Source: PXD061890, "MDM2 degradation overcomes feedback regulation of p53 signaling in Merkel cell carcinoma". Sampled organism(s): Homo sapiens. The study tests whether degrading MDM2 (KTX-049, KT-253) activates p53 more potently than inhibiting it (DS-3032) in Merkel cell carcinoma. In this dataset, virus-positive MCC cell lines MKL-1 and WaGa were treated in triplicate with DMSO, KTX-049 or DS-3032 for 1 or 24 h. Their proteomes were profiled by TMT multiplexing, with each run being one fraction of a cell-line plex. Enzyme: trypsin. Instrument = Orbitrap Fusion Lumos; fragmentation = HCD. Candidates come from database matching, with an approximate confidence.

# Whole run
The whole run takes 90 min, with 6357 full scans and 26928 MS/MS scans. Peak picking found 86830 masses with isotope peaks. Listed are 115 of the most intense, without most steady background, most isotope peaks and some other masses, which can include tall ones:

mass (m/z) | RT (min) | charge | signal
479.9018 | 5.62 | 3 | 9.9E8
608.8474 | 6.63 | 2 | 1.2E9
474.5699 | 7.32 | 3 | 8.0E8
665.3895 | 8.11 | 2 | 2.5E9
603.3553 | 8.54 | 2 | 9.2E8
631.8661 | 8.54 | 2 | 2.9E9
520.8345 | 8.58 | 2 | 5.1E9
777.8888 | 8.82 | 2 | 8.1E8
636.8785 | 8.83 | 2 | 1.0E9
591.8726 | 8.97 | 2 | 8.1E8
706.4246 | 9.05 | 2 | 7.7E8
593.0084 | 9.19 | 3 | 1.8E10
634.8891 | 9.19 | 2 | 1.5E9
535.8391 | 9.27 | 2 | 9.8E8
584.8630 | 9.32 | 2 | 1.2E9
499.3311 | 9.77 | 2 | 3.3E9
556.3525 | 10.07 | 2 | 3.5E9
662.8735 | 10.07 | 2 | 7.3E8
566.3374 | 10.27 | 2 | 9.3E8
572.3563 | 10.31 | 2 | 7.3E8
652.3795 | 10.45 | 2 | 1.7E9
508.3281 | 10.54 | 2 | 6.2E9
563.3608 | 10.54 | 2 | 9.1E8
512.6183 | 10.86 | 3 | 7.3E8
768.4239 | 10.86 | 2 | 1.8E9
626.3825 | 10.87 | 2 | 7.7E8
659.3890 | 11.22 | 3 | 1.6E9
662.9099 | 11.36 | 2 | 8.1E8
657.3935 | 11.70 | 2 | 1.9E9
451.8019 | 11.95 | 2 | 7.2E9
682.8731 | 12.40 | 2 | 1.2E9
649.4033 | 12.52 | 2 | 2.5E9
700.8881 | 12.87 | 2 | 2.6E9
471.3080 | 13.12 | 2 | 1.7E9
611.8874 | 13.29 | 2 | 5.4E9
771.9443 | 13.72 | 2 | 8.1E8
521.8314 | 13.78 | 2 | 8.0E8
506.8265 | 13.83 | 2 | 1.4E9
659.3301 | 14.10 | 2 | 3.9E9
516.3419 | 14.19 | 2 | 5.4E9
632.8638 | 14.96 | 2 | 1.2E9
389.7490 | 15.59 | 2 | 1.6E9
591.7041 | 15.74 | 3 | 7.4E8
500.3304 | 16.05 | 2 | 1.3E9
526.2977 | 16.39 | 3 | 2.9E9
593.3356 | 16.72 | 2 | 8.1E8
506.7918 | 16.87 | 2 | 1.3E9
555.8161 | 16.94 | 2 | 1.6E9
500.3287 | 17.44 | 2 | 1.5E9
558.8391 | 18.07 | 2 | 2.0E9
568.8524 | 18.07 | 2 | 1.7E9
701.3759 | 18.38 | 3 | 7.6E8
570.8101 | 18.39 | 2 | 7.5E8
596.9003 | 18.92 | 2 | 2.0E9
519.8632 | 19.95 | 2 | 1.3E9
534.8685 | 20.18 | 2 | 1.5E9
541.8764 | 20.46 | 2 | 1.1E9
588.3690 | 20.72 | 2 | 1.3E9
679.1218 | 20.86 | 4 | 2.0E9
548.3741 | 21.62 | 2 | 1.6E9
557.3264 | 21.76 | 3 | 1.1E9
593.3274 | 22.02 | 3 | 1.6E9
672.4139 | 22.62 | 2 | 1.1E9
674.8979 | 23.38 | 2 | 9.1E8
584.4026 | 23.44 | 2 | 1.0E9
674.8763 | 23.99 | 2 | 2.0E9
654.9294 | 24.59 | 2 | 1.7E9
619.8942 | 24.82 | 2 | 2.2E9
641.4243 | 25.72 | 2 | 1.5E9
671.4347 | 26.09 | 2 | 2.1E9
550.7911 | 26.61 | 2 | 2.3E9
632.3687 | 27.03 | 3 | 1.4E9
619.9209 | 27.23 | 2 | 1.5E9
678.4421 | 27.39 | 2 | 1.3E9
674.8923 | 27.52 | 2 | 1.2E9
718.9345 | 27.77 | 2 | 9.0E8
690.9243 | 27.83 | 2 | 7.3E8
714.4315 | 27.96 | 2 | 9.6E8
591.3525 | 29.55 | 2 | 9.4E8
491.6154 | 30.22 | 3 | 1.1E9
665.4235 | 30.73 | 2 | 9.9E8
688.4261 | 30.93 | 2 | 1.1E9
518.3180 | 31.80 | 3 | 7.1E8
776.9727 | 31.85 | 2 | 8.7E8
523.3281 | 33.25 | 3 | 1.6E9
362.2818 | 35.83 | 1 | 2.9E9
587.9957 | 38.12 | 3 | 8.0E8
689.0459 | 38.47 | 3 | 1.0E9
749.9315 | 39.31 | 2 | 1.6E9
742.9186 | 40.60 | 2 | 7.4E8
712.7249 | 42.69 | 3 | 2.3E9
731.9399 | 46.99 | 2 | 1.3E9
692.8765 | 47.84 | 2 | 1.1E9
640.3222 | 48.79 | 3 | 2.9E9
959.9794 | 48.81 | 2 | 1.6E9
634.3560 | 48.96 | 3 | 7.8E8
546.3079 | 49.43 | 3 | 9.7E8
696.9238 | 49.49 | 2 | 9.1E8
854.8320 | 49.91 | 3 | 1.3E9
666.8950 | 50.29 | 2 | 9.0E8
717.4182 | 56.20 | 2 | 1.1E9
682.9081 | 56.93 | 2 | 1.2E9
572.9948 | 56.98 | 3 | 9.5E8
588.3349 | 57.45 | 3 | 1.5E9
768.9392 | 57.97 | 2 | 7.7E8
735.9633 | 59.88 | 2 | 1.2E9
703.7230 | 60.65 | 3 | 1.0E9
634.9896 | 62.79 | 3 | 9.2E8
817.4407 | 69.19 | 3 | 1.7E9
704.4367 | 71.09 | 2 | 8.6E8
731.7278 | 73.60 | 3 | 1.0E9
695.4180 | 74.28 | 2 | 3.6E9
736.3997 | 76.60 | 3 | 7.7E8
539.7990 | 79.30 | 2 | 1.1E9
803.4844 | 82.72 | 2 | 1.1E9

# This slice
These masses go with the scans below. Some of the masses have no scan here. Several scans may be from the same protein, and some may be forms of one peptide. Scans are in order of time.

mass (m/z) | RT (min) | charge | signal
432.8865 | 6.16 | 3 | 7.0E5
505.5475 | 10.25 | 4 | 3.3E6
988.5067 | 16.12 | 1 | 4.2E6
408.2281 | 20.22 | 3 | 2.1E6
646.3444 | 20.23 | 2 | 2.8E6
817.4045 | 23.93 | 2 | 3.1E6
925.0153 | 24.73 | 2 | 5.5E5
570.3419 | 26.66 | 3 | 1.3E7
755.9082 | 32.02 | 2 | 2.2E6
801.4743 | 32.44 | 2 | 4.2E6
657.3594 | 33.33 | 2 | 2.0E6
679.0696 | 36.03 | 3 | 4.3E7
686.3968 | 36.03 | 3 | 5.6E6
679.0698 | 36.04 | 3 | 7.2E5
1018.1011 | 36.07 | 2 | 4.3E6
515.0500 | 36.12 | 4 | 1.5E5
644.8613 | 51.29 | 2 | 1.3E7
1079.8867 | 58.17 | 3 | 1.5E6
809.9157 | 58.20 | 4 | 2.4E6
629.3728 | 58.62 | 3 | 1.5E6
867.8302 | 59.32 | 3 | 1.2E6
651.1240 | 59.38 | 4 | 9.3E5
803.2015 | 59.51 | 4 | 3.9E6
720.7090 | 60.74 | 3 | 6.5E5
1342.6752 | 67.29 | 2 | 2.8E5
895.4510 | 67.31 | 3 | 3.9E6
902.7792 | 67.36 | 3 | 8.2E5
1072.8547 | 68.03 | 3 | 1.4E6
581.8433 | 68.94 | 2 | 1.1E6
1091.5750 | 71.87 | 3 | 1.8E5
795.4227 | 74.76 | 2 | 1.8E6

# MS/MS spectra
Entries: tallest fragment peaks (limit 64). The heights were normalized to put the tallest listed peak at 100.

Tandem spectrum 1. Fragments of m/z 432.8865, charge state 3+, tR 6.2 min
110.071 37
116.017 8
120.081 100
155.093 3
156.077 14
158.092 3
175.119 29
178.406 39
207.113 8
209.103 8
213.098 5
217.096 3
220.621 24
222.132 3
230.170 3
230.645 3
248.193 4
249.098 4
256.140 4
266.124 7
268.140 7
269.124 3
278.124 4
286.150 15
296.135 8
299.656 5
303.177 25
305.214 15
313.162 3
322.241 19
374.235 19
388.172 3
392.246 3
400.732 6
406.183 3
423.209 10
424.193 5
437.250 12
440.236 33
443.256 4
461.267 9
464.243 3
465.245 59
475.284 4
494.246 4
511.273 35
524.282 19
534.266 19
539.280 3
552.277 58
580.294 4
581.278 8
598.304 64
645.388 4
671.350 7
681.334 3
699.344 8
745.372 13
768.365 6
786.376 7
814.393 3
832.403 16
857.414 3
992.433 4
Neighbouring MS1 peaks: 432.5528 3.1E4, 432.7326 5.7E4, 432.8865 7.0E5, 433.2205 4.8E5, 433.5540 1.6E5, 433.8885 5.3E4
Call: [+304.2071]-C[+57.0215]SFSAHQR (confidence 0.99)
Source protein: Zinc finger protein 687 (ZNF687, Q8N1G0)
Matched peaks: {"110.071": "immonium H", "120.081": "immonium F", "158.092": "y1-NH3", "175.119": "y1", "209.103": "AH internal", "220.621": "y3²⁺", "256.140": "y4²⁺", "266.124": "HQ internal", "278.124": "SAH-H2O internal", "286.150": "y2-NH3", "296.135": "SAH internal", "299.656": "y5²⁺", "303.177": "y2", "305.214": "cleaved tag", "423.209": "y3-NH3", "424.193": "SAHQ internal", "437.250": "a1", "440.236": "y3", "465.245": "b1", "494.246": "y4-NH3", "511.273": "y4", "524.282": "a2", "534.266": "b2-H2O", "552.277": "b2", "580.294": "y5-H2O", "581.278": "y5-NH3", "598.304": "y5", "671.350": "a3", "681.334": "b3-H2O", "699.344": "b3", "745.372": "y6", "768.365": "b4-H2O", "786.376": "b4", "814.393": "y7-H2O", "832.403": "y7", "857.414": "b5"}

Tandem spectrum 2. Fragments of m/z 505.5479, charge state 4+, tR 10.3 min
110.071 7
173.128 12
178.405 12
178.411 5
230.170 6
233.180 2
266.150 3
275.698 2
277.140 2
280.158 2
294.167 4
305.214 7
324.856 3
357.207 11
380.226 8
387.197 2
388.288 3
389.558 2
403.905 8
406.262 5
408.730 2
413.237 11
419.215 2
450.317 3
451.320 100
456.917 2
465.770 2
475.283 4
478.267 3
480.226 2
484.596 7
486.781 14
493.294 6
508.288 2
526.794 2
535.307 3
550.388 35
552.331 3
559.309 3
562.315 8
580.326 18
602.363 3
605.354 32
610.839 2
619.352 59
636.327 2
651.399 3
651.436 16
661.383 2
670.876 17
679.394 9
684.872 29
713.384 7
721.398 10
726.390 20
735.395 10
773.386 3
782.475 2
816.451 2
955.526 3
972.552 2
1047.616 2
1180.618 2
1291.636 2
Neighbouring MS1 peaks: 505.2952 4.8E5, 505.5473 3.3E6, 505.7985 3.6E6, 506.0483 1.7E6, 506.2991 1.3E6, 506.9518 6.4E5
Call: [+304.2071]-TSSVHRPPAMTVK[+304.2071] (confidence 0.99)
Source protein: DNA polymerase delta subunit 3 (POLD3, Q15054)
Matched peaks: {"110.071": "immonium H", "266.150": "PPA internal", "275.698": "y2²⁺", "294.167": "HR internal", "305.214": "cleaved tag", "324.856": "b6³⁺", "357.207": "b7³⁺", "389.558": "b8³⁺", "406.262": "b1", "408.730": "b5²⁺", "413.237": "b9³⁺", "451.320": "y1", "456.917": "b10³⁺", "475.283": "b2-H2O", "478.267": "b6-NH3²⁺", "486.781": "b6²⁺", "493.294": "b2", "526.794": "b7-NH3²⁺", "535.307": "b7²⁺", "550.388": "y2", "552.331": "a3", "562.315": "b3-H2O", "580.326": "b3", "602.363": "y8²⁺", "610.839": "b9-NH3²⁺", "619.352": "b9²⁺", "651.399": "a4", "651.436": "y3", "661.383": "b4-H2O", "679.394": "b4", "684.872": "b10²⁺", "726.390": "b11-H2O²⁺", "735.395": "b11²⁺", "782.475": "y4", "816.451": "b5", "955.526": "b6-NH3", "972.552": "b6", "1047.616": "y7"}

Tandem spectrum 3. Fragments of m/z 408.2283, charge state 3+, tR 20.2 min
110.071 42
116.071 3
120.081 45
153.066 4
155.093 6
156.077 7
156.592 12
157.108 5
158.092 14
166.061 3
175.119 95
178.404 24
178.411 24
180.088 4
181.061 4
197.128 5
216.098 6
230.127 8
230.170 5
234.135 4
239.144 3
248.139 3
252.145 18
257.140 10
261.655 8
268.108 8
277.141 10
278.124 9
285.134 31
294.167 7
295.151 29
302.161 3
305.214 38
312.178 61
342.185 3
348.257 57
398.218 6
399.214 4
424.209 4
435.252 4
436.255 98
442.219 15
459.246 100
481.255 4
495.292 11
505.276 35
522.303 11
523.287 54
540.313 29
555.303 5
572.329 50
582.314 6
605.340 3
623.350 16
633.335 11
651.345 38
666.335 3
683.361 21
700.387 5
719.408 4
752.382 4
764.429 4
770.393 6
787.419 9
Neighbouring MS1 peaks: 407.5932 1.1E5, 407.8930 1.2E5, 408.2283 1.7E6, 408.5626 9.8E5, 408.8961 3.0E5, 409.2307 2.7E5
Call: [+304.2071]-MSQLFHR (confidence 0.99)
Source protein: E3 ubiquitin-protein ligase TRIP12 (TRIP12, Q14669)
Matched peaks: {"110.071": "immonium H", "120.081": "immonium F", "156.592": "y2²⁺", "157.108": "y1-H2O", "158.092": "y1-NH3", "175.119": "y1", "216.098": "SQ internal", "230.127": "y3²⁺", "234.135": "y5³⁺", "257.140": "FH-CO internal", "285.134": "FH internal", "294.167": "y2-H2O", "295.151": "y2-NH3", "305.214": "cleaved tag", "312.178": "y2", "342.185": "y5-NH3²⁺", "398.218": "LFH internal", "436.255": "b1", "442.219": "y3-NH3", "459.246": "y3", "495.292": "a2", "505.276": "b2-H2O", "523.287": "b2", "555.303": "y4-NH3", "572.329": "y4", "623.350": "a3", "633.335": "b3-H2O", "651.345": "b3", "683.361": "y5-NH3", "700.387": "y5", "764.429": "b4", "770.393": "y6-NH3", "787.419": "y6"}

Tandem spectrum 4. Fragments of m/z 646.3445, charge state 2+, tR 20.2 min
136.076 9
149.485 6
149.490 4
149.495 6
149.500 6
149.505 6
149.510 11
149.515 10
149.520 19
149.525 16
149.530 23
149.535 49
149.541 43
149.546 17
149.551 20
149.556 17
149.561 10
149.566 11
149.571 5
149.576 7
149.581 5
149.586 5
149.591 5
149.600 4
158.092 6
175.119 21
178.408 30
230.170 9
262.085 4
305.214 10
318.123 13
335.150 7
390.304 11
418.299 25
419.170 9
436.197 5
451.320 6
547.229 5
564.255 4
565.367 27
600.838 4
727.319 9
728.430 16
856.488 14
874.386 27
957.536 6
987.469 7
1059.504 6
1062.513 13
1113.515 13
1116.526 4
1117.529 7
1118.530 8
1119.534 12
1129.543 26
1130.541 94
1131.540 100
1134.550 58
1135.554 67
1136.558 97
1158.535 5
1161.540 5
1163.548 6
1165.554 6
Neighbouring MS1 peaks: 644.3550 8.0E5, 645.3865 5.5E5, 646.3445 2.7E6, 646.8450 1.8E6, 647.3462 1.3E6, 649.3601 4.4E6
Call: [+304.2071]-IFYQTC[+57.0215]R (confidence 0.99)
Source protein: Cyclin-G-associated kinase (GAK, O14976)
Matched peaks: {"136.076": "immonium Y", "158.092": "y1-NH3", "175.119": "y1", "305.214": "cleaved tag", "318.123": "y2-NH3", "335.150": "y2", "390.304": "a1", "418.299": "b1", "419.170": "y3-NH3", "436.197": "y3", "547.229": "y4-NH3", "564.255": "y4", "565.367": "b2", "727.319": "y5", "728.430": "b3", "856.488": "b4", "874.386": "y6", "957.536": "b5"}

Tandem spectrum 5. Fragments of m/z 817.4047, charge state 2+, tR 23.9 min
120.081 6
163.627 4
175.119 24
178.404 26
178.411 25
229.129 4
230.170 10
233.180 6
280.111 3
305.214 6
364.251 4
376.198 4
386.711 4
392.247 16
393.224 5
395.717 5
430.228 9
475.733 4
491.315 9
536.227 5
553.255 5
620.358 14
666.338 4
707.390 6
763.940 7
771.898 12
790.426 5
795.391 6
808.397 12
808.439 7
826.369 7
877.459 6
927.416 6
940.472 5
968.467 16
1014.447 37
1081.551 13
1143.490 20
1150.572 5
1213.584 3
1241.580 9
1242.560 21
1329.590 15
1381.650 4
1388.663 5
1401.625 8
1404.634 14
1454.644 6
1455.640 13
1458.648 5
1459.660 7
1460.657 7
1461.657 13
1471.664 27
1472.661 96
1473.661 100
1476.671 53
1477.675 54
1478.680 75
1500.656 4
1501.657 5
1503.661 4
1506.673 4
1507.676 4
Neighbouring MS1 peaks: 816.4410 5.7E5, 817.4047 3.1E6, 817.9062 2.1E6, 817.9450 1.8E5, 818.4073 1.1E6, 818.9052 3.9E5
Call: [+304.2071]-SVESTC[+57.0215]LC[+57.0215]FAR (confidence 0.99)
Source protein: E3 ubiquitin-protein ligase TRIP12 (TRIP12, Q14669)
Matched peaks: {"120.081": "immonium F", "175.119": "y1", "229.129": "y2-NH3", "305.214": "cleaved tag", "364.251": "a1", "376.198": "y3-NH3", "392.247": "b1", "393.224": "y3", "491.315": "b2", "536.227": "y4-NH3", "553.255": "y4", "620.358": "b3", "666.338": "y5", "707.390": "b4", "790.426": "b5-H2O", "808.397": "prec-H2O²⁺", "808.439": "b5", "826.369": "y6", "927.416": "y7", "940.472": "a6", "968.467": "b6", "1014.447": "y8", "1081.551": "b7", "1143.490": "y9", "1213.584": "a8", "1241.580": "b8", "1242.560": "y10"}

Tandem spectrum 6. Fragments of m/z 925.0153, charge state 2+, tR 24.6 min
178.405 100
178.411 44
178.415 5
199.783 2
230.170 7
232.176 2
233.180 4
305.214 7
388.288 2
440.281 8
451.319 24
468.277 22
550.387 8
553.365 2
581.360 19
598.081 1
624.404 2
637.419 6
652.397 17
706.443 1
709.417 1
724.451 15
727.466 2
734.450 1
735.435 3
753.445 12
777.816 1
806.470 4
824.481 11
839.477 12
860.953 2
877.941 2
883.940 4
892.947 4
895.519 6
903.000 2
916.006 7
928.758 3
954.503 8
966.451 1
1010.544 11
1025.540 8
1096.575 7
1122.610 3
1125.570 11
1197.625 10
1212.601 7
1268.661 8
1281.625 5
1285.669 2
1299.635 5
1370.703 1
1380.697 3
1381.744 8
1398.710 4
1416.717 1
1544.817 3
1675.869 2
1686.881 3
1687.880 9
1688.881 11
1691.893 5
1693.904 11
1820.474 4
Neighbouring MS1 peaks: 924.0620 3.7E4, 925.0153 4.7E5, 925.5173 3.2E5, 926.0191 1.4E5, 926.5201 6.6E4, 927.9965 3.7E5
Call: [+304.2071]-YLATAADDSSVK[+304.2071] (confidence 0.99)
Source protein: Pre-mRNA-processing factor 19 (PRPF19, Q9UMS4)
Matched peaks: {"305.214": "cleaved tag", "440.281": "a1", "451.319": "y1", "468.277": "b1", "550.387": "y2", "553.365": "a2", "581.360": "b2", "624.404": "a3", "637.419": "y3", "652.397": "b3", "706.443": "y4-H2O", "724.451": "y4", "735.435": "b4-H2O", "753.445": "b4", "806.470": "b5-H2O", "824.481": "b5", "839.477": "y5", "895.519": "b6", "916.006": "prec-H2O²⁺", "954.503": "y6", "1010.544": "b7", "1025.540": "y7", "1096.575": "y8", "1125.570": "b8", "1197.625": "y9", "1212.601": "b9", "1268.661": "y10", "1281.625": "b10-H2O", "1299.635": "b10", "1370.703": "a11", "1380.697": "b11-H2O", "1381.744": "y11", "1398.710": "b11"}

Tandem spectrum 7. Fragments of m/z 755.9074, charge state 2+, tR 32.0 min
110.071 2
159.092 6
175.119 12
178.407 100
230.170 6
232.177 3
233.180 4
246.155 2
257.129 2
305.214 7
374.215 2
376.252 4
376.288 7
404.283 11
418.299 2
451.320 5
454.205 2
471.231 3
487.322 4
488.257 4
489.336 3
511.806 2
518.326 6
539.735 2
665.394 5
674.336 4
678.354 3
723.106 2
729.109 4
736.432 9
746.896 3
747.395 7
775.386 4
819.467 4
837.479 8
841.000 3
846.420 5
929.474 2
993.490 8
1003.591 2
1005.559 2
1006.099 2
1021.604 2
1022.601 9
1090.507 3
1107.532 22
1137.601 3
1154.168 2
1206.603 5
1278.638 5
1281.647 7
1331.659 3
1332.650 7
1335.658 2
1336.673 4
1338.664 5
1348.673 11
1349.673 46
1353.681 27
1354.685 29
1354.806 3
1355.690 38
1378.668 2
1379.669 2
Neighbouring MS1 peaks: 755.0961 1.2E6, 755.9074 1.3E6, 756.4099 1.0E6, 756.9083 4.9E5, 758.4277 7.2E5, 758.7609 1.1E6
Call: [+304.2071]-VNFATWNQAR (confidence 0.99)
Source protein: General transcription factor IIF subunit 1 (GTF2F1, P35269)
Matched peaks: {"159.092": "immonium W", "175.119": "y1", "246.155": "y2", "305.214": "cleaved tag", "374.215": "y3", "376.288": "a1", "404.283": "b1", "471.231": "y4-NH3", "488.257": "y4", "518.326": "b2", "665.394": "b3", "674.336": "y5", "736.432": "b4", "746.896": "prec-H2O²⁺", "747.395": "prec-NH3²⁺", "775.386": "y6", "819.467": "b5-H2O", "837.479": "b5", "846.420": "y7", "993.490": "y8", "1090.507": "y9-NH3", "1107.532": "y9", "1137.601": "b7"}

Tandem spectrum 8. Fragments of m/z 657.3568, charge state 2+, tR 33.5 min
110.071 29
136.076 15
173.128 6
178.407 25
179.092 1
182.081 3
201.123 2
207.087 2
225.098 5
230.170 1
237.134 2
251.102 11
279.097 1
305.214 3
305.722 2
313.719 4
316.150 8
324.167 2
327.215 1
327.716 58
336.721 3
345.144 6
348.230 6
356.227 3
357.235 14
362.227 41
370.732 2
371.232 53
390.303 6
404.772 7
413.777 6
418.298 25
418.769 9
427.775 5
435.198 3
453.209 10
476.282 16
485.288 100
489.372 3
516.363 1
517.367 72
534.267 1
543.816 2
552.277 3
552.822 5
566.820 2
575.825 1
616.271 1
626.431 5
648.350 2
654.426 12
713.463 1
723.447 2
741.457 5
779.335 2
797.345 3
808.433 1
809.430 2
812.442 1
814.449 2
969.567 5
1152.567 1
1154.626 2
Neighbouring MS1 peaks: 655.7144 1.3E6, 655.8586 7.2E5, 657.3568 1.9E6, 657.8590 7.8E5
Call: [+304.2071]-IVHSLDYY (confidence 0.99)
Source protein: Serrate RNA effector molecule homolog (SRRT, Q9BXP5)
Matched peaks: {"110.071": "immonium H", "136.076": "immonium Y", "173.128": "SL-CO internal", "182.081": "y1", "201.123": "SL internal", "207.087": "HS-H2O internal", "225.098": "HS internal", "237.134": "VH internal", "251.102": "DY-CO internal", "279.097": "DY internal", "305.214": "cleaved tag", "316.150": "SLD internal", "324.167": "VHS internal", "345.144": "y2", "362.227": "b4-H2O²⁺", "371.232": "b4²⁺", "390.303": "a1", "418.298": "b1", "418.769": "b5-H2O²⁺", "427.775": "b5²⁺", "453.209": "HSLD internal", "476.282": "b6-H2O²⁺", "485.288": "b6²⁺", "489.372": "a2", "517.367": "b2", "566.820": "b7²⁺", "626.431": "a3", "648.350": "prec-H2O²⁺", "654.426": "b3", "713.463": "a4", "723.447": "b4-H2O", "741.457": "b4", "779.335": "y6-H2O", "797.345": "y6", "969.567": "b6"}

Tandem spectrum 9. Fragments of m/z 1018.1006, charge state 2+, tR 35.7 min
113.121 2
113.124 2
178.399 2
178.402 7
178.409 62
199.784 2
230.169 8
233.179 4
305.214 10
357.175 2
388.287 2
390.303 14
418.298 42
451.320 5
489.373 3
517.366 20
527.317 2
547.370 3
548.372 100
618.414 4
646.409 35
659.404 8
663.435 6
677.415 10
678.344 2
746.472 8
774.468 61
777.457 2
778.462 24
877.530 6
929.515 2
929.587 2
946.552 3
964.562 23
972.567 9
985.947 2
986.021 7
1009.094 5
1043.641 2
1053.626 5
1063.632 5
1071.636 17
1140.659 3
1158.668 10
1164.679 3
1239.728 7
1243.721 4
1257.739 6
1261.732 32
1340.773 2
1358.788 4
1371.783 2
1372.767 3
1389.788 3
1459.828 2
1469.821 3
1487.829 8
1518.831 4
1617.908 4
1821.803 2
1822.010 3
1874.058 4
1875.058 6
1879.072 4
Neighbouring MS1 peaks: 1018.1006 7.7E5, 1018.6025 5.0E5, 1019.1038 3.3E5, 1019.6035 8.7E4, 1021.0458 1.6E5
Call: [+304.2071]-IVEQPTVSVTEPK[+304.2071] (confidence 0.99)
Source protein: DNA polymerase delta subunit 3 (POLD3, Q15054)
Matched peaks: {"305.214": "cleaved tag", "357.175": "VEQ internal", "390.303": "a1", "418.298": "b1", "451.320": "y1", "489.373": "a2", "517.366": "b2", "548.372": "y2", "618.414": "a3", "646.409": "b3", "659.404": "y3-H2O", "677.415": "y3", "746.472": "a4", "774.468": "b4", "778.462": "y4", "877.530": "y5", "946.552": "y6-H2O", "964.562": "y6", "972.567": "b6", "1009.094": "prec-H2O²⁺", "1043.641": "a7", "1053.626": "b7-H2O", "1063.632": "y7", "1071.636": "b7", "1140.659": "b8-H2O", "1158.668": "b8", "1164.679": "y8", "1239.728": "b9-H2O", "1243.721": "y9-H2O", "1257.739": "b9", "1261.732": "y9", "1340.773": "b10-H2O", "1358.788": "b10", "1371.783": "y10-H2O", "1372.767": "y10-NH3", "1389.788": "y10", "1459.828": "a11", "1469.821": "b11-H2O", "1487.829": "b11", "1518.831": "y11", "1617.908": "y12"}

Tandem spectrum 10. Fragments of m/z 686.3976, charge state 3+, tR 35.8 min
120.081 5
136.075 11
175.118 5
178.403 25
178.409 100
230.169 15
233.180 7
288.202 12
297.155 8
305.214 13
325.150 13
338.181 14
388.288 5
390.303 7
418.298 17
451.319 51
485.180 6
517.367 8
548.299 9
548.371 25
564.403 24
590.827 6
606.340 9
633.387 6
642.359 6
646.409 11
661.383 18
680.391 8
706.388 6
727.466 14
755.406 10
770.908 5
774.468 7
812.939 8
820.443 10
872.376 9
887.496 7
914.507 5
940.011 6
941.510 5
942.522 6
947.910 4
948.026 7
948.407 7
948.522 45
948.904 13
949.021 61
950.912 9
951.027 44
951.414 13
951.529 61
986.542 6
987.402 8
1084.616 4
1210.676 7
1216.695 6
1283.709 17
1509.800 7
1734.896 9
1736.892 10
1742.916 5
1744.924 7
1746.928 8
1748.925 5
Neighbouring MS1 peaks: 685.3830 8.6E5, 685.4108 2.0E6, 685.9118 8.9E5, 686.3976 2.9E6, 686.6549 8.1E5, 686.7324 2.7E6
Compared with scan 9, the neutral mass is about 21.98 Da heavier. The peaks in common include that scan's b1, b2, b3, b4, y1 and y2. Moved by the same mass: scan 9's b11 to 1509.800, y6 to 986.542, y9 to 1283.709.
Call: [+304.2071]-IVEQPTVSVTEPK[+304.2071] and a sodium ion in place of a proton (+21.982 Da), position not fixed by the fragments (confidence 0.90)
Source protein: DNA polymerase delta subunit 3 (POLD3, Q15054)
Matched peaks: {"305.214": "cleaved tag", "390.303": "a1", "418.298": "b1", "451.319": "y1", "517.367": "b2", "548.371": "y2", "642.359": "y9²⁺", "646.409": "b3", "680.391": "prec-H2O³⁺", "706.388": "y10²⁺", "770.908": "y11²⁺", "774.468": "b4", "820.443": "y12²⁺", "986.542": "y6", "1283.709": "y9", "1509.800": "b11"}

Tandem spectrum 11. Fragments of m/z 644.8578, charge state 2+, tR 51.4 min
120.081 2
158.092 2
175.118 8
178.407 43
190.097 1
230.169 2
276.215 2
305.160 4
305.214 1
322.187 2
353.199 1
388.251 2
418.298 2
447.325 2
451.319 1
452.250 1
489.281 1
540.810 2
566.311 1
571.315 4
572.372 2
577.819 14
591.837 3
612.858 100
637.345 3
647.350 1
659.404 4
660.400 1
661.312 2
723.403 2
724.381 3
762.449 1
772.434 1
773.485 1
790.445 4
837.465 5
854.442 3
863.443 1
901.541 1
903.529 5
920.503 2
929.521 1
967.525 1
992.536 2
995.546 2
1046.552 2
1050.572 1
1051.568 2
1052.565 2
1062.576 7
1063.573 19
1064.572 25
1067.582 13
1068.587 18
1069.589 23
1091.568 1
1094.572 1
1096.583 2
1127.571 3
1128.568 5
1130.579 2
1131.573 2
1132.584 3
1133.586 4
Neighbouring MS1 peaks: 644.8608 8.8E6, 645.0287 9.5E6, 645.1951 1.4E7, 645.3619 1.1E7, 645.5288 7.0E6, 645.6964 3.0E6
Call: [+304.2071]-M[+15.9949]LASMIFR (confidence 0.85)
Source protein: Casein kinase II subunit alpha (CSNK2A1, P68400) (or a close relative)
Matched peaks: {"120.081": "immonium F", "158.092": "y1-NH3", "175.118": "y1", "305.160": "y2-NH3", "305.214": "cleaved tag", "322.187": "y2", "452.250": "b1", "566.311": "y4", "572.372": "b3-CH4SO", "612.858": "prec-CH4SO²⁺", "659.404": "b4-CH4SO", "723.403": "b4", "724.381": "y6", "790.445": "b5-CH4SO", "837.465": "y7", "854.442": "b5", "903.529": "b6-CH4SO", "967.525": "b6", "1096.583": "b7-H2O"}

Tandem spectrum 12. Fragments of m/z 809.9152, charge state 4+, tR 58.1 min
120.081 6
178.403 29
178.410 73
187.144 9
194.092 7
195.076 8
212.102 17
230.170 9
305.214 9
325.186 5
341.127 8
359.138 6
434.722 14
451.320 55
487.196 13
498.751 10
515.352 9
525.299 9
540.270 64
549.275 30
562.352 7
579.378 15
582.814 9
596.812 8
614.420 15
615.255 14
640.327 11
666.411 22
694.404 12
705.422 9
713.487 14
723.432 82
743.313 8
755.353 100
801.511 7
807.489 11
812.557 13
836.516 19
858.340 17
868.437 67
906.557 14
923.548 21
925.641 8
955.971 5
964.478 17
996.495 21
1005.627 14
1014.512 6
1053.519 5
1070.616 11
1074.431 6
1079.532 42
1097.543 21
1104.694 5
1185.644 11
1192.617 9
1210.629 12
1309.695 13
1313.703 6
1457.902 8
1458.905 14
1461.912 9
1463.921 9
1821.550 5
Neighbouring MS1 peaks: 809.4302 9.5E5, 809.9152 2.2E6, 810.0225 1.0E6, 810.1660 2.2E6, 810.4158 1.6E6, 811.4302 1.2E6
Call: [+304.2071]-GYDDLQTIVPTC[+57.0215]QQQDFSIGSQK[+304.2071] (confidence 0.99)
Source protein: Max-like protein X (MLX, Q9UH92)
Matched peaks: {"120.081": "immonium F", "305.214": "cleaved tag", "341.127": "PTC[+57.0215]-H2O internal", "359.138": "PTC[+57.0215] internal", "451.320": "y1", "487.196": "PTC[+57.0215]Q internal", "525.299": "b2", "562.352": "y2-NH3", "579.378": "y2", "615.255": "PTC[+57.0215]QQ internal", "640.327": "b3", "666.411": "y3", "705.422": "y4-H2O", "723.432": "y4", "743.313": "PTC[+57.0215]QQQ internal", "755.353": "b4", "836.516": "y5", "868.437": "b5", "923.548": "y6", "955.971": "y14-NH3²⁺", "964.478": "y14²⁺", "996.495": "b6", "1070.616": "y7", "1079.532": "b7-H2O", "1097.543": "b7", "1185.644": "y8", "1192.617": "b8-H2O", "1210.629": "b8", "1309.695": "b9", "1313.703": "y9"}

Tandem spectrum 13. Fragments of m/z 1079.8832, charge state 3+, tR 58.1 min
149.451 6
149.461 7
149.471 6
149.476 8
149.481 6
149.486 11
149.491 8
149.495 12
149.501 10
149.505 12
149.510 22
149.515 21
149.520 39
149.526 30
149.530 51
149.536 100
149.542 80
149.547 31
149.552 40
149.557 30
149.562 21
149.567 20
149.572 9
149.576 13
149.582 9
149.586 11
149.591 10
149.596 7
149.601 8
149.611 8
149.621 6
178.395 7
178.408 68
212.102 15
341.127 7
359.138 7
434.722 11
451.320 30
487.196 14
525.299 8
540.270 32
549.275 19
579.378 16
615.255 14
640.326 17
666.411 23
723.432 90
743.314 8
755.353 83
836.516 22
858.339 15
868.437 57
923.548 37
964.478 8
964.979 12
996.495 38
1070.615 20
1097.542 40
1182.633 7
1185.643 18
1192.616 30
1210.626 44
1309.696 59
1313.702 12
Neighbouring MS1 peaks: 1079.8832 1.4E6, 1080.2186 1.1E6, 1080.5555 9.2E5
Call: [+304.2071]-GYDDLQTIVPTC[+57.0215]QQQDFSIGSQK[+304.2071] as its M+1 isotope (confidence 0.85); or [+304.2071]-GYDDLQTIVPTC[+57.0215]Q[+0.9840]QQDFSIGSQK[+304.2071] (confidence 0.05); or [+304.2071]-GYDDLQTIVPTC[+57.0215]QQ[+0.9840]QDFSIGSQK[+304.2071] (confidence 0.05)
The 1 Da shift has two readings: isotope or deamidation.
Source protein: Max-like protein X (MLX, Q9UH92)
Matched peaks for the leading candidate: {"341.127": "PTC[+57.0215]-H2O internal", "359.138": "PTC[+57.0215] internal", "451.320": "y1", "487.196": "PTC[+57.0215]Q internal", "525.299": "b2", "579.378": "y2", "615.255": "PTC[+57.0215]QQ internal", "640.326": "b3", "666.411": "y3", "723.432": "y4", "743.314": "PTC[+57.0215]QQQ internal", "755.353": "b4", "836.516": "y5", "868.437": "b5", "923.548": "y6", "964.478": "y14²⁺", "964.979": "y14²⁺ isotope", "996.495": "b6", "1070.615": "y7", "1097.542": "b7", "1182.633": "a8", "1185.643": "y8", "1192.616": "b8-H2O", "1210.626": "b8", "1309.696": "b9", "1313.702": "y9"}

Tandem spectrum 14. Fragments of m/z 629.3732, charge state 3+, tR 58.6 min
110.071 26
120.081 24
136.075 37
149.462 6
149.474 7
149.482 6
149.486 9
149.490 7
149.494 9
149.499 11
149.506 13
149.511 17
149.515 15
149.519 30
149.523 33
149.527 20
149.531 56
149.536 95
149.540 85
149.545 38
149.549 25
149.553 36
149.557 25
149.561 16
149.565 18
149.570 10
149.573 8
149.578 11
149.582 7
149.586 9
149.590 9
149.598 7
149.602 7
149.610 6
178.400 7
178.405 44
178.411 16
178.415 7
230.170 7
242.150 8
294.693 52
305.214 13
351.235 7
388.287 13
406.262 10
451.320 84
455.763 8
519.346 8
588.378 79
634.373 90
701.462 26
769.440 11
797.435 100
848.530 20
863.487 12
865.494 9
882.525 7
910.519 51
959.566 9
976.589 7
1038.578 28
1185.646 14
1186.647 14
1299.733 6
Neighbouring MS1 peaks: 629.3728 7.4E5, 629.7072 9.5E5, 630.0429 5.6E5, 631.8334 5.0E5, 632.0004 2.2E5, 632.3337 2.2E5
Call: [+304.2071]-TIDYIQFLHK[+304.2071] (confidence 0.99)
Source protein: Max-like protein X (MLX, Q9UH92)
Matched peaks: {"110.071": "immonium H", "120.081": "immonium F", "136.075": "immonium Y", "242.150": "IQ internal", "294.693": "y2²⁺", "305.214": "cleaved tag", "351.235": "y3²⁺", "406.262": "b1", "451.320": "y1", "519.346": "b2", "588.378": "y2", "634.373": "b3", "701.462": "y3", "769.440": "a4", "797.435": "b4", "848.530": "y4", "882.525": "a5", "910.519": "b5", "959.566": "y5-NH3", "976.589": "y5", "1038.578": "b6", "1185.646": "b7", "1186.647": "b7 isotope"}

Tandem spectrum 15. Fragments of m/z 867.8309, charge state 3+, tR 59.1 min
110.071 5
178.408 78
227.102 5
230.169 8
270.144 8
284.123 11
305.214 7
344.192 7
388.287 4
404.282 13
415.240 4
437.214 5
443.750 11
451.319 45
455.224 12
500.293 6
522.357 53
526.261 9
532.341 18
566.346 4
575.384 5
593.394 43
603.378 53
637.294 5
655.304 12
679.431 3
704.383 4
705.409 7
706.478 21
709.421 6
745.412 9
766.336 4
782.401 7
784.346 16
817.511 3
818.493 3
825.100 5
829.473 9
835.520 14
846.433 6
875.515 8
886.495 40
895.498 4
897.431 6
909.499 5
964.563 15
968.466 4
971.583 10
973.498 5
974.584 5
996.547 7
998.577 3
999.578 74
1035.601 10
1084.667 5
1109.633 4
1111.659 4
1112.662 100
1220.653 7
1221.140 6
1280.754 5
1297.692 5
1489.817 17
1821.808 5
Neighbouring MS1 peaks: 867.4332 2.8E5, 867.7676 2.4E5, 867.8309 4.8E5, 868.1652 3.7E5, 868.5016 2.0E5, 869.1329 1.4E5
Call: [+304.2071]-VQAPEGLIPATGQAEELAAK[+304.2071] (confidence 0.99)
Source protein: Glutamate-rich protein 3 (ERICH3, Q5RHP9)
Matched peaks: {"227.102": "PE internal", "270.144": "PAT internal", "284.123": "PEG internal", "305.214": "cleaved tag", "404.282": "b1", "451.319": "y1", "455.224": "PATGQ internal", "522.357": "y2", "526.261": "PATGQA internal", "532.341": "b2", "575.384": "a3", "593.394": "y3", "603.378": "b3", "706.478": "y4", "745.412": "y12²⁺", "817.511": "y5-H2O", "818.493": "y5-NH3", "829.473": "b5", "835.520": "y5", "886.495": "b6", "964.563": "y6", "971.583": "a7", "999.578": "b7", "1035.601": "y7", "1084.667": "a8", "1112.662": "b8", "1280.754": "b10", "1489.817": "y12"}

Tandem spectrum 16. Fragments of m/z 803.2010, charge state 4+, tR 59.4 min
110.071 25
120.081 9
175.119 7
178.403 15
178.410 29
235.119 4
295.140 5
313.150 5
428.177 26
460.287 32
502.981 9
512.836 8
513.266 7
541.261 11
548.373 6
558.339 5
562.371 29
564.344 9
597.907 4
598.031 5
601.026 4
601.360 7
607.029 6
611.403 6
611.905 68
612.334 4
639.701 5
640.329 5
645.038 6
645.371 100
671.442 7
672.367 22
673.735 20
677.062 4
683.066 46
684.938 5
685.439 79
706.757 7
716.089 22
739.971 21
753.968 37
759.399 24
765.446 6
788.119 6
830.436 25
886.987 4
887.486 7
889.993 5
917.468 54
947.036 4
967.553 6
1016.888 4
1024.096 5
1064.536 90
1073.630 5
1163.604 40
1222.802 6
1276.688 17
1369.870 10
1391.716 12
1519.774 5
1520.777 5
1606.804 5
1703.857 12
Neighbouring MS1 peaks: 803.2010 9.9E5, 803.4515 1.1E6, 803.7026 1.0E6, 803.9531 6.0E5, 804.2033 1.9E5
Call: [+304.2071]-K[+304.2071]VTSVVFHPSQDLVFSASPDATIR (confidence 0.99)
Source protein: Pre-mRNA-processing factor 19 (PRPF19, Q9UMS4)
Matched peaks: {"110.071": "immonium H", "120.081": "immonium F", "175.119": "y1", "235.119": "HP internal", "295.140": "PSQ-H2O internal", "313.150": "PSQ internal", "428.177": "PSQD internal", "460.287": "y4", "502.981": "b8³⁺", "512.836": "b4²⁺", "541.261": "PSQDL internal", "562.371": "b5²⁺", "564.344": "b10³⁺", "607.029": "b11³⁺", "611.905": "b6²⁺", "640.329": "PSQDLV internal", "645.371": "b12³⁺", "672.367": "y6", "683.066": "b13³⁺", "685.439": "b7²⁺", "716.089": "b14³⁺", "753.968": "b8²⁺", "759.399": "y7", "830.436": "y8", "917.468": "y9", "967.553": "b12²⁺", "1024.096": "b13²⁺", "1064.536": "y10", "1073.630": "b14²⁺", "1163.604": "y11", "1222.802": "b6", "1276.688": "y12", "1369.870": "b7", "1391.716": "y13", "1519.774": "y14", "1520.777": "y14 isotope", "1606.804": "y15", "1703.857": "y16"}

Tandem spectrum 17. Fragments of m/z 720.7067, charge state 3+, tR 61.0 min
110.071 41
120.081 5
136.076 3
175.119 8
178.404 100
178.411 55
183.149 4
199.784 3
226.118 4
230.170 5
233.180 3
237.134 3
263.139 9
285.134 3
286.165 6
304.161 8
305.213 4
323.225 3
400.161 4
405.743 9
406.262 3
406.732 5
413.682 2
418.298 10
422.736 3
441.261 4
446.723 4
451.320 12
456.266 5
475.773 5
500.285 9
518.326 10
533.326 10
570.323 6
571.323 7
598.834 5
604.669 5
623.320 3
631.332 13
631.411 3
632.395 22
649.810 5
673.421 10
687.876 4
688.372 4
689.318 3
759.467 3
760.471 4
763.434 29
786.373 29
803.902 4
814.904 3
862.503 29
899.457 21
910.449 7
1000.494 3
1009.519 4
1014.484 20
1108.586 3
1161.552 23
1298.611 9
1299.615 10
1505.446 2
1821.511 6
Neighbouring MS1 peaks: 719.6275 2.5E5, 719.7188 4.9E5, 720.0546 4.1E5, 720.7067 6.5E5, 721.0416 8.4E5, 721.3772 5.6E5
Call: [+304.2071]-IDVMVHFDLPQQEER (confidence 0.99)
Source protein: ATPase family AAA domain-containing protein 3B (ATAD3B, Q5T9A4)
Matched peaks: {"110.071": "immonium H", "120.081": "immonium F", "175.119": "y1", "226.118": "PQ internal", "237.134": "VH internal", "285.134": "HF internal", "304.161": "y2", "305.213": "cleaved tag", "400.161": "HFD internal", "418.298": "b1", "500.285": "b6²⁺", "533.326": "b2", "631.332": "b8²⁺", "632.395": "b3", "649.810": "y10²⁺", "687.876": "b9²⁺", "688.372": "b9²⁺ isotope", "689.318": "y5", "763.434": "b4", "786.373": "y6", "862.503": "b5", "899.457": "y7", "1014.484": "y8", "1161.552": "y9", "1298.611": "y10", "1299.615": "y10 isotope"}

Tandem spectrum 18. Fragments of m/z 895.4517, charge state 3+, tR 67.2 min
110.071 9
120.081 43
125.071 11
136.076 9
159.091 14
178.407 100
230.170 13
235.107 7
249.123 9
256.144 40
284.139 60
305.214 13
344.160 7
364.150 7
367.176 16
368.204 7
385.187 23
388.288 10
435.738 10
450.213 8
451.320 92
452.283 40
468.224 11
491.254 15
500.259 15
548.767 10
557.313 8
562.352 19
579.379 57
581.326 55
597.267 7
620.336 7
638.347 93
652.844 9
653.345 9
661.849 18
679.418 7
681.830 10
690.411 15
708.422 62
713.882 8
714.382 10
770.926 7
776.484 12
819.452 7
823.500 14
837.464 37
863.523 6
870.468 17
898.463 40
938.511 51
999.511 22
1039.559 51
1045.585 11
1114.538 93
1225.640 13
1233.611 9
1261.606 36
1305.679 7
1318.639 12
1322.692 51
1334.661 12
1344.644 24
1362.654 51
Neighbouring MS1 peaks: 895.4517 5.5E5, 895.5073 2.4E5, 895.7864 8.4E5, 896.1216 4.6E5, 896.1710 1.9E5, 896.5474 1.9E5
Call: [+304.2071]-FEGPYTDFTPWTTEEQK[+304.2071] (confidence 0.99)
Source protein: DnaJ homolog subfamily C member 2 (DNAJC2, Q99543)
Matched peaks: {"120.081": "immonium F", "136.076": "immonium Y", "159.091": "immonium W", "249.123": "FT internal", "256.144": "PW-CO internal", "284.139": "PW internal", "305.214": "cleaved tag", "364.150": "TDF internal", "367.176": "TPW-H2O internal", "385.187": "TPW internal", "451.320": "y1", "452.283": "b1", "562.352": "y2-NH3", "579.379": "y2", "581.326": "b2", "620.336": "b3-H2O", "638.347": "b3", "652.844": "y8-H2O²⁺", "653.345": "y8-H2O²⁺ isotope", "661.849": "y8²⁺", "690.411": "y3-H2O", "708.422": "y3", "819.452": "y4-H2O", "837.464": "y4", "870.468": "a5", "898.463": "b5", "938.511": "y5", "999.511": "b6", "1039.559": "y6", "1114.538": "b7", "1225.640": "y7", "1233.611": "a8", "1261.606": "b8", "1322.692": "y8", "1334.661": "a9", "1344.644": "b9-H2O", "1362.654": "b9"}

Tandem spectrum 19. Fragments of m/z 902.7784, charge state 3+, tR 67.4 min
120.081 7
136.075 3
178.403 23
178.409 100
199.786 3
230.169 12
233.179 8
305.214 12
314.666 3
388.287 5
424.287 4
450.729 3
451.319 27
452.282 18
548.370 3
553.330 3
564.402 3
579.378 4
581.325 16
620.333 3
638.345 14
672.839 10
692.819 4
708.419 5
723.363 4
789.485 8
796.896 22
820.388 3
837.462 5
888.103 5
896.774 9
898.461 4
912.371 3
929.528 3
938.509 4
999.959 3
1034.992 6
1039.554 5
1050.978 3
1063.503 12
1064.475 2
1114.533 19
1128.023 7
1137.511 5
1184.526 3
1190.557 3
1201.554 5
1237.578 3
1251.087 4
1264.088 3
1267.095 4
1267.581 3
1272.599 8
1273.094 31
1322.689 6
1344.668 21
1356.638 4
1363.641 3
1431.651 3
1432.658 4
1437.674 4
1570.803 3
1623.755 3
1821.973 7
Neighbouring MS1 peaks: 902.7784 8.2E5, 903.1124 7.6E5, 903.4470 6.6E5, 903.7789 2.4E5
Call: not identified

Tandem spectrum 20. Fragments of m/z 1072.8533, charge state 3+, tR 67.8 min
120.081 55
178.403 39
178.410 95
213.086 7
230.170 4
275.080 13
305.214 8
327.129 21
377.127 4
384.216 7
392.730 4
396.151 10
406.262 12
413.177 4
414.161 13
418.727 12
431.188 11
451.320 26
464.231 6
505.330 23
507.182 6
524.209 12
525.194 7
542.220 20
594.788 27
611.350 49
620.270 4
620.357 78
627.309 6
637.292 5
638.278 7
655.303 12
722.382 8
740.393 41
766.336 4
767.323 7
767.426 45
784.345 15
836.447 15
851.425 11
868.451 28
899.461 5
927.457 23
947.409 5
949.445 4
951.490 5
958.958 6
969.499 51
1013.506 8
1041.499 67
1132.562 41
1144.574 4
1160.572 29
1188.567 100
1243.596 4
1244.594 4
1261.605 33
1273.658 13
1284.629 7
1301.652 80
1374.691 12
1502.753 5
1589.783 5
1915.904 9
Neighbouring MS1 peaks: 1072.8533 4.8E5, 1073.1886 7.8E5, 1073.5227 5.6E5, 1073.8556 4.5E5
Call: [+304.2071]-TVDFC[+57.0215]NFIPDNSQLEYTQEC[+57.0215]K[+304.2071] (confidence 0.99)
Source protein: Regulator of MON1-CCZ1 complex (RMC1, Q96DM3)
Matched peaks: {"120.081": "immonium F", "213.086": "PD internal", "275.080": "C[+57.0215]N internal", "305.214": "cleaved tag", "327.129": "PDN internal", "406.262": "b1", "414.161": "PDNS internal", "451.320": "y1", "505.330": "b2", "542.220": "PDNSQ internal", "611.350": "y2", "620.357": "b3", "655.303": "PDNSQL internal", "722.382": "y3-H2O", "740.393": "y3", "767.426": "b4", "851.425": "y4-NH3", "868.451": "y4", "899.461": "a5", "927.457": "b5", "949.445": "y13-H2O²⁺", "951.490": "y5-H2O", "969.499": "y5", "1013.506": "a6", "1041.499": "b6", "1132.562": "y6", "1160.572": "a7", "1188.567": "b7", "1243.596": "y7-H2O", "1244.594": "y7-H2O isotope", "1261.605": "y7", "1273.658": "a8", "1284.629": "b8-NH3", "1301.652": "b8", "1374.691": "y8", "1502.753": "y9", "1589.783": "y10", "1915.904": "y13"}

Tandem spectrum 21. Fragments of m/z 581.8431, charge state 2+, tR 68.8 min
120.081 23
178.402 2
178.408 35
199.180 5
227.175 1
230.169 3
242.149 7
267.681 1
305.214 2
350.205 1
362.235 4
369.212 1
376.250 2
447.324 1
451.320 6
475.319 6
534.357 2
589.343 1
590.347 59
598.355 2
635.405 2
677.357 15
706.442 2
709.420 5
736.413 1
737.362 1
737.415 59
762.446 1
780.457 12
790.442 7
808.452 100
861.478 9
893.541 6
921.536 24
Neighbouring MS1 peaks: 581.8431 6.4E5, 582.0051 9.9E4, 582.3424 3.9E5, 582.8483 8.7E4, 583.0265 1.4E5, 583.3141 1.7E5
Call: no confident match

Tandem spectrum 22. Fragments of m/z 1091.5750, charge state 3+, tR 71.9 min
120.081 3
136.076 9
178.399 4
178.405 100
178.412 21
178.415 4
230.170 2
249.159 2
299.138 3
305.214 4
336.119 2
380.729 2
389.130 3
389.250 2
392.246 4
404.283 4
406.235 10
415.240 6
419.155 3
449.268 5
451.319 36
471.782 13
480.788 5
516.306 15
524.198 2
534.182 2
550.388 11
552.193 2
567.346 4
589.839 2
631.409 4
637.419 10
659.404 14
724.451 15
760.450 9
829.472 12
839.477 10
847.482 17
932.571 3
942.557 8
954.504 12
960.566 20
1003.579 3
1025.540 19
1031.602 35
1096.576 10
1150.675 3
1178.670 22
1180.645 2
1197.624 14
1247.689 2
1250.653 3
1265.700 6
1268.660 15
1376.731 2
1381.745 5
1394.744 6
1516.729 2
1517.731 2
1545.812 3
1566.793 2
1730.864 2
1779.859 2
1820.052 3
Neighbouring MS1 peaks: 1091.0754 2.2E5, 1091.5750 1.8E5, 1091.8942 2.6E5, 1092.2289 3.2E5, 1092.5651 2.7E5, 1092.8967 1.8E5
Relative to scan 6, the neutral mass is about 1423.69 Da heavier. The peaks in common include scan 6's y4, y5, y6, y7, y8, y9, y10 and y11.
Call: [+304.2071]-SGPITSIAFSENGYYLATAADDSSVK[+304.2071] (confidence 0.90)
Source protein: Pre-mRNA-processing factor 19 (PRPF19, Q9UMS4)
Matched peaks: {"120.081": "immonium F", "136.076": "immonium Y", "305.214": "cleaved tag", "389.130": "ADDS internal", "392.246": "b1", "449.268": "b2", "451.319": "y1", "550.388": "y2", "631.409": "a4", "637.419": "y3", "659.404": "b4", "724.451": "y4", "760.450": "b5", "829.472": "b6-H2O", "839.477": "y5", "847.482": "b6", "932.571": "a7", "942.557": "b7-H2O", "954.504": "y6", "960.566": "b7", "1025.540": "y7", "1031.602": "b8", "1096.576": "y8", "1150.675": "a9", "1178.670": "b9", "1197.624": "y9", "1247.689": "b10-H2O", "1250.653": "y10-H2O", "1265.700": "b10", "1268.660": "y10", "1376.731": "b11-H2O", "1381.745": "y11", "1394.744": "b11"}

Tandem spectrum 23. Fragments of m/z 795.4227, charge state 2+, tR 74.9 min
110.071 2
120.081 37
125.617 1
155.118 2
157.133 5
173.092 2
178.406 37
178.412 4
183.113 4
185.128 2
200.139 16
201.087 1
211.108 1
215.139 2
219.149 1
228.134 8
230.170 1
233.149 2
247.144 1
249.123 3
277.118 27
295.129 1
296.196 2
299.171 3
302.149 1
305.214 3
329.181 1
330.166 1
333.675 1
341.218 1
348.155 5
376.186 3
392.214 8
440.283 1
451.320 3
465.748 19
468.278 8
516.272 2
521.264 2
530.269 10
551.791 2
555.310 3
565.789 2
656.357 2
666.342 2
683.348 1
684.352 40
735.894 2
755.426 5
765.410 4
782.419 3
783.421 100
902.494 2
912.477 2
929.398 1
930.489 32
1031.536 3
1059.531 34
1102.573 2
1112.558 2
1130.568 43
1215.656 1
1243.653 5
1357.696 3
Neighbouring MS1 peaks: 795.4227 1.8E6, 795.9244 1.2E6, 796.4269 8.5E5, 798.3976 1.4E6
Call: [+304.2071]-YSEVFEAINIT (confidence 0.99)
Source protein: Casein kinase II subunit alpha (CSNK2A1, P68400) (or a close relative)
Matched peaks: {"120.081": "immonium F", "157.133": "AI-CO internal", "173.092": "EA-CO internal", "185.128": "AI internal", "200.139": "IN-CO internal", "201.087": "EA internal", "215.139": "y2-H2O", "219.149": "VF-CO internal", "228.134": "IN internal", "233.149": "y2", "247.144": "VF internal", "249.123": "FE-CO internal", "277.118": "FE internal", "299.171": "AIN internal", "305.214": "cleaved tag", "329.181": "y3-H2O", "330.166": "y3-NH3", "341.218": "INI internal", "348.155": "FEA internal", "376.186": "EVF internal", "440.283": "a1", "468.278": "b1", "555.310": "b2", "656.357": "a3", "666.342": "b3-H2O", "684.352": "b3", "755.426": "a4", "765.410": "b4-H2O", "783.421": "b4", "902.494": "a5", "912.477": "b5-H2O", "930.489": "b5", "1031.536": "a6", "1059.531": "b6", "1102.573": "a7", "1112.558": "b7-H2O", "1130.568": "b7", "1215.656": "a8", "1243.653": "b8", "1357.696": "b9"}

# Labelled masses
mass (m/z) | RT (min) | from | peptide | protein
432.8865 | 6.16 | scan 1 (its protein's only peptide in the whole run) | [+304.2071]-C[+57.0215]SFSAHQR | ZNF687 (rests on one peptide)
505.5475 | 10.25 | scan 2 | [+304.2071]-TSSVHRPPAMTVK[+304.2071] | POLD3
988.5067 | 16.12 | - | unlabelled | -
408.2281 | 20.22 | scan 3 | [+304.2071]-MSQLFHR | TRIP12
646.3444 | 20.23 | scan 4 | [+304.2071]-IFYQTC[+57.0215]R | GAK
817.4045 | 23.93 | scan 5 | [+304.2071]-SVESTC[+57.0215]LC[+57.0215]FAR | TRIP12
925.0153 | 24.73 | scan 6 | [+304.2071]-YLATAADDSSVK[+304.2071] | PRPF19
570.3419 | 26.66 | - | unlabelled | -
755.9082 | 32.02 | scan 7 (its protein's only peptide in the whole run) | [+304.2071]-VNFATWNQAR | GTF2F1 (rests on one peptide)
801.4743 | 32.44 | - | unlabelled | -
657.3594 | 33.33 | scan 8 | [+304.2071]-IVHSLDYY | SRRT
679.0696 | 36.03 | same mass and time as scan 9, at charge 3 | [+304.2071]-IVEQPTVSVTEPK[+304.2071] | POLD3
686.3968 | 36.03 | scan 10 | [+304.2071]-IVEQPTVSVTEPK[+304.2071] and a sodium ion in place of a proton (+21.982 Da), position not fixed by the fragments | POLD3
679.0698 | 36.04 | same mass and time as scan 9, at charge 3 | [+304.2071]-IVEQPTVSVTEPK[+304.2071] | POLD3
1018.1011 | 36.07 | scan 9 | [+304.2071]-IVEQPTVSVTEPK[+304.2071] | POLD3
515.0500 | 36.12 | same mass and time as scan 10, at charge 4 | [+304.2071]-IVEQPTVSVTEPK[+304.2071] + a sodium ion in place of a proton (+21.982 Da) (site open) | POLD3
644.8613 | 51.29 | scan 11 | [+304.2071]-M[+15.9949]LASMIFR | CSNK2A1 (or a close relative)
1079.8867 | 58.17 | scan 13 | [+304.2071]-GYDDLQTIVPTC[+57.0215]QQQDFSIGSQK[+304.2071] as its M+1 isotope | MLX
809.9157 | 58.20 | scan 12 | [+304.2071]-GYDDLQTIVPTC[+57.0215]QQQDFSIGSQK[+304.2071] | MLX
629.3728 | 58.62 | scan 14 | [+304.2071]-TIDYIQFLHK[+304.2071] | MLX
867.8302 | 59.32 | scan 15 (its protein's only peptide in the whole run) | [+304.2071]-VQAPEGLIPATGQAEELAAK[+304.2071] | ERICH3 (rests on one peptide)
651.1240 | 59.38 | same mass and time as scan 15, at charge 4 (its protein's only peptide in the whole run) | [+304.2071]-VQAPEGLIPATGQAEELAAK[+304.2071] | ERICH3 (rests on one peptide)
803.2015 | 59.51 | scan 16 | [+304.2071]-K[+304.2071]VTSVVFHPSQDLVFSASPDATIR | PRPF19
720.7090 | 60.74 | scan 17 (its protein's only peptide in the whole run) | [+304.2071]-IDVMVHFDLPQQEER | ATAD3B (rests on one peptide)
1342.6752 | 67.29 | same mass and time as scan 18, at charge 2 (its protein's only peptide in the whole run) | [+304.2071]-FEGPYTDFTPWTTEEQK[+304.2071] | DNAJC2 (rests on one peptide)
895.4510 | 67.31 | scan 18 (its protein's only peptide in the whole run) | [+304.2071]-FEGPYTDFTPWTTEEQK[+304.2071] | DNAJC2 (rests on one peptide)
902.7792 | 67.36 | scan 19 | unlabelled | -
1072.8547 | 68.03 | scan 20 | [+304.2071]-TVDFC[+57.0215]NFIPDNSQLEYTQEC[+57.0215]K[+304.2071] | RMC1
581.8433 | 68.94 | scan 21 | unlabelled | -
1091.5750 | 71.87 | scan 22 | [+304.2071]-SGPITSIAFSENGYYLATAADDSSVK[+304.2071] | PRPF19
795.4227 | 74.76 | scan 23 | [+304.2071]-YSEVFEAINIT | CSNK2A1 (or a close relative)

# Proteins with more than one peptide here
- Scans 2, 9 and 10: 2 peptides of DNA polymerase delta subunit 3 (POLD3, Q15054). These scans cover residues 262-274 and 421-433 of its 466 residues.
- Scans 3 and 5: 2 peptides of E3 ubiquitin-protein ligase TRIP12 (TRIP12, Q14669). These scans cover residues 423-429 and 618-628 of its 1992 residues.
- Scans 6, 16 and 22: 3 peptides of Pre-mRNA-processing factor 19 (PRPF19, Q9UMS4). These scans cover residues 266-289 and 392-417 of its 504 residues.
- Scans 11 and 23: 2 peptides of Casein kinase II subunit alpha (CSNK2A1, P68400). These scans cover residues 50-60 and 221-228 of its 391 residues. Each could also come from a close relative.
- Scans 12, 13 and 14: 2 peptides of Max-like protein X (MLX, Q9UH92). These scans cover residues 148-170 and 180-189 of its 298 residues.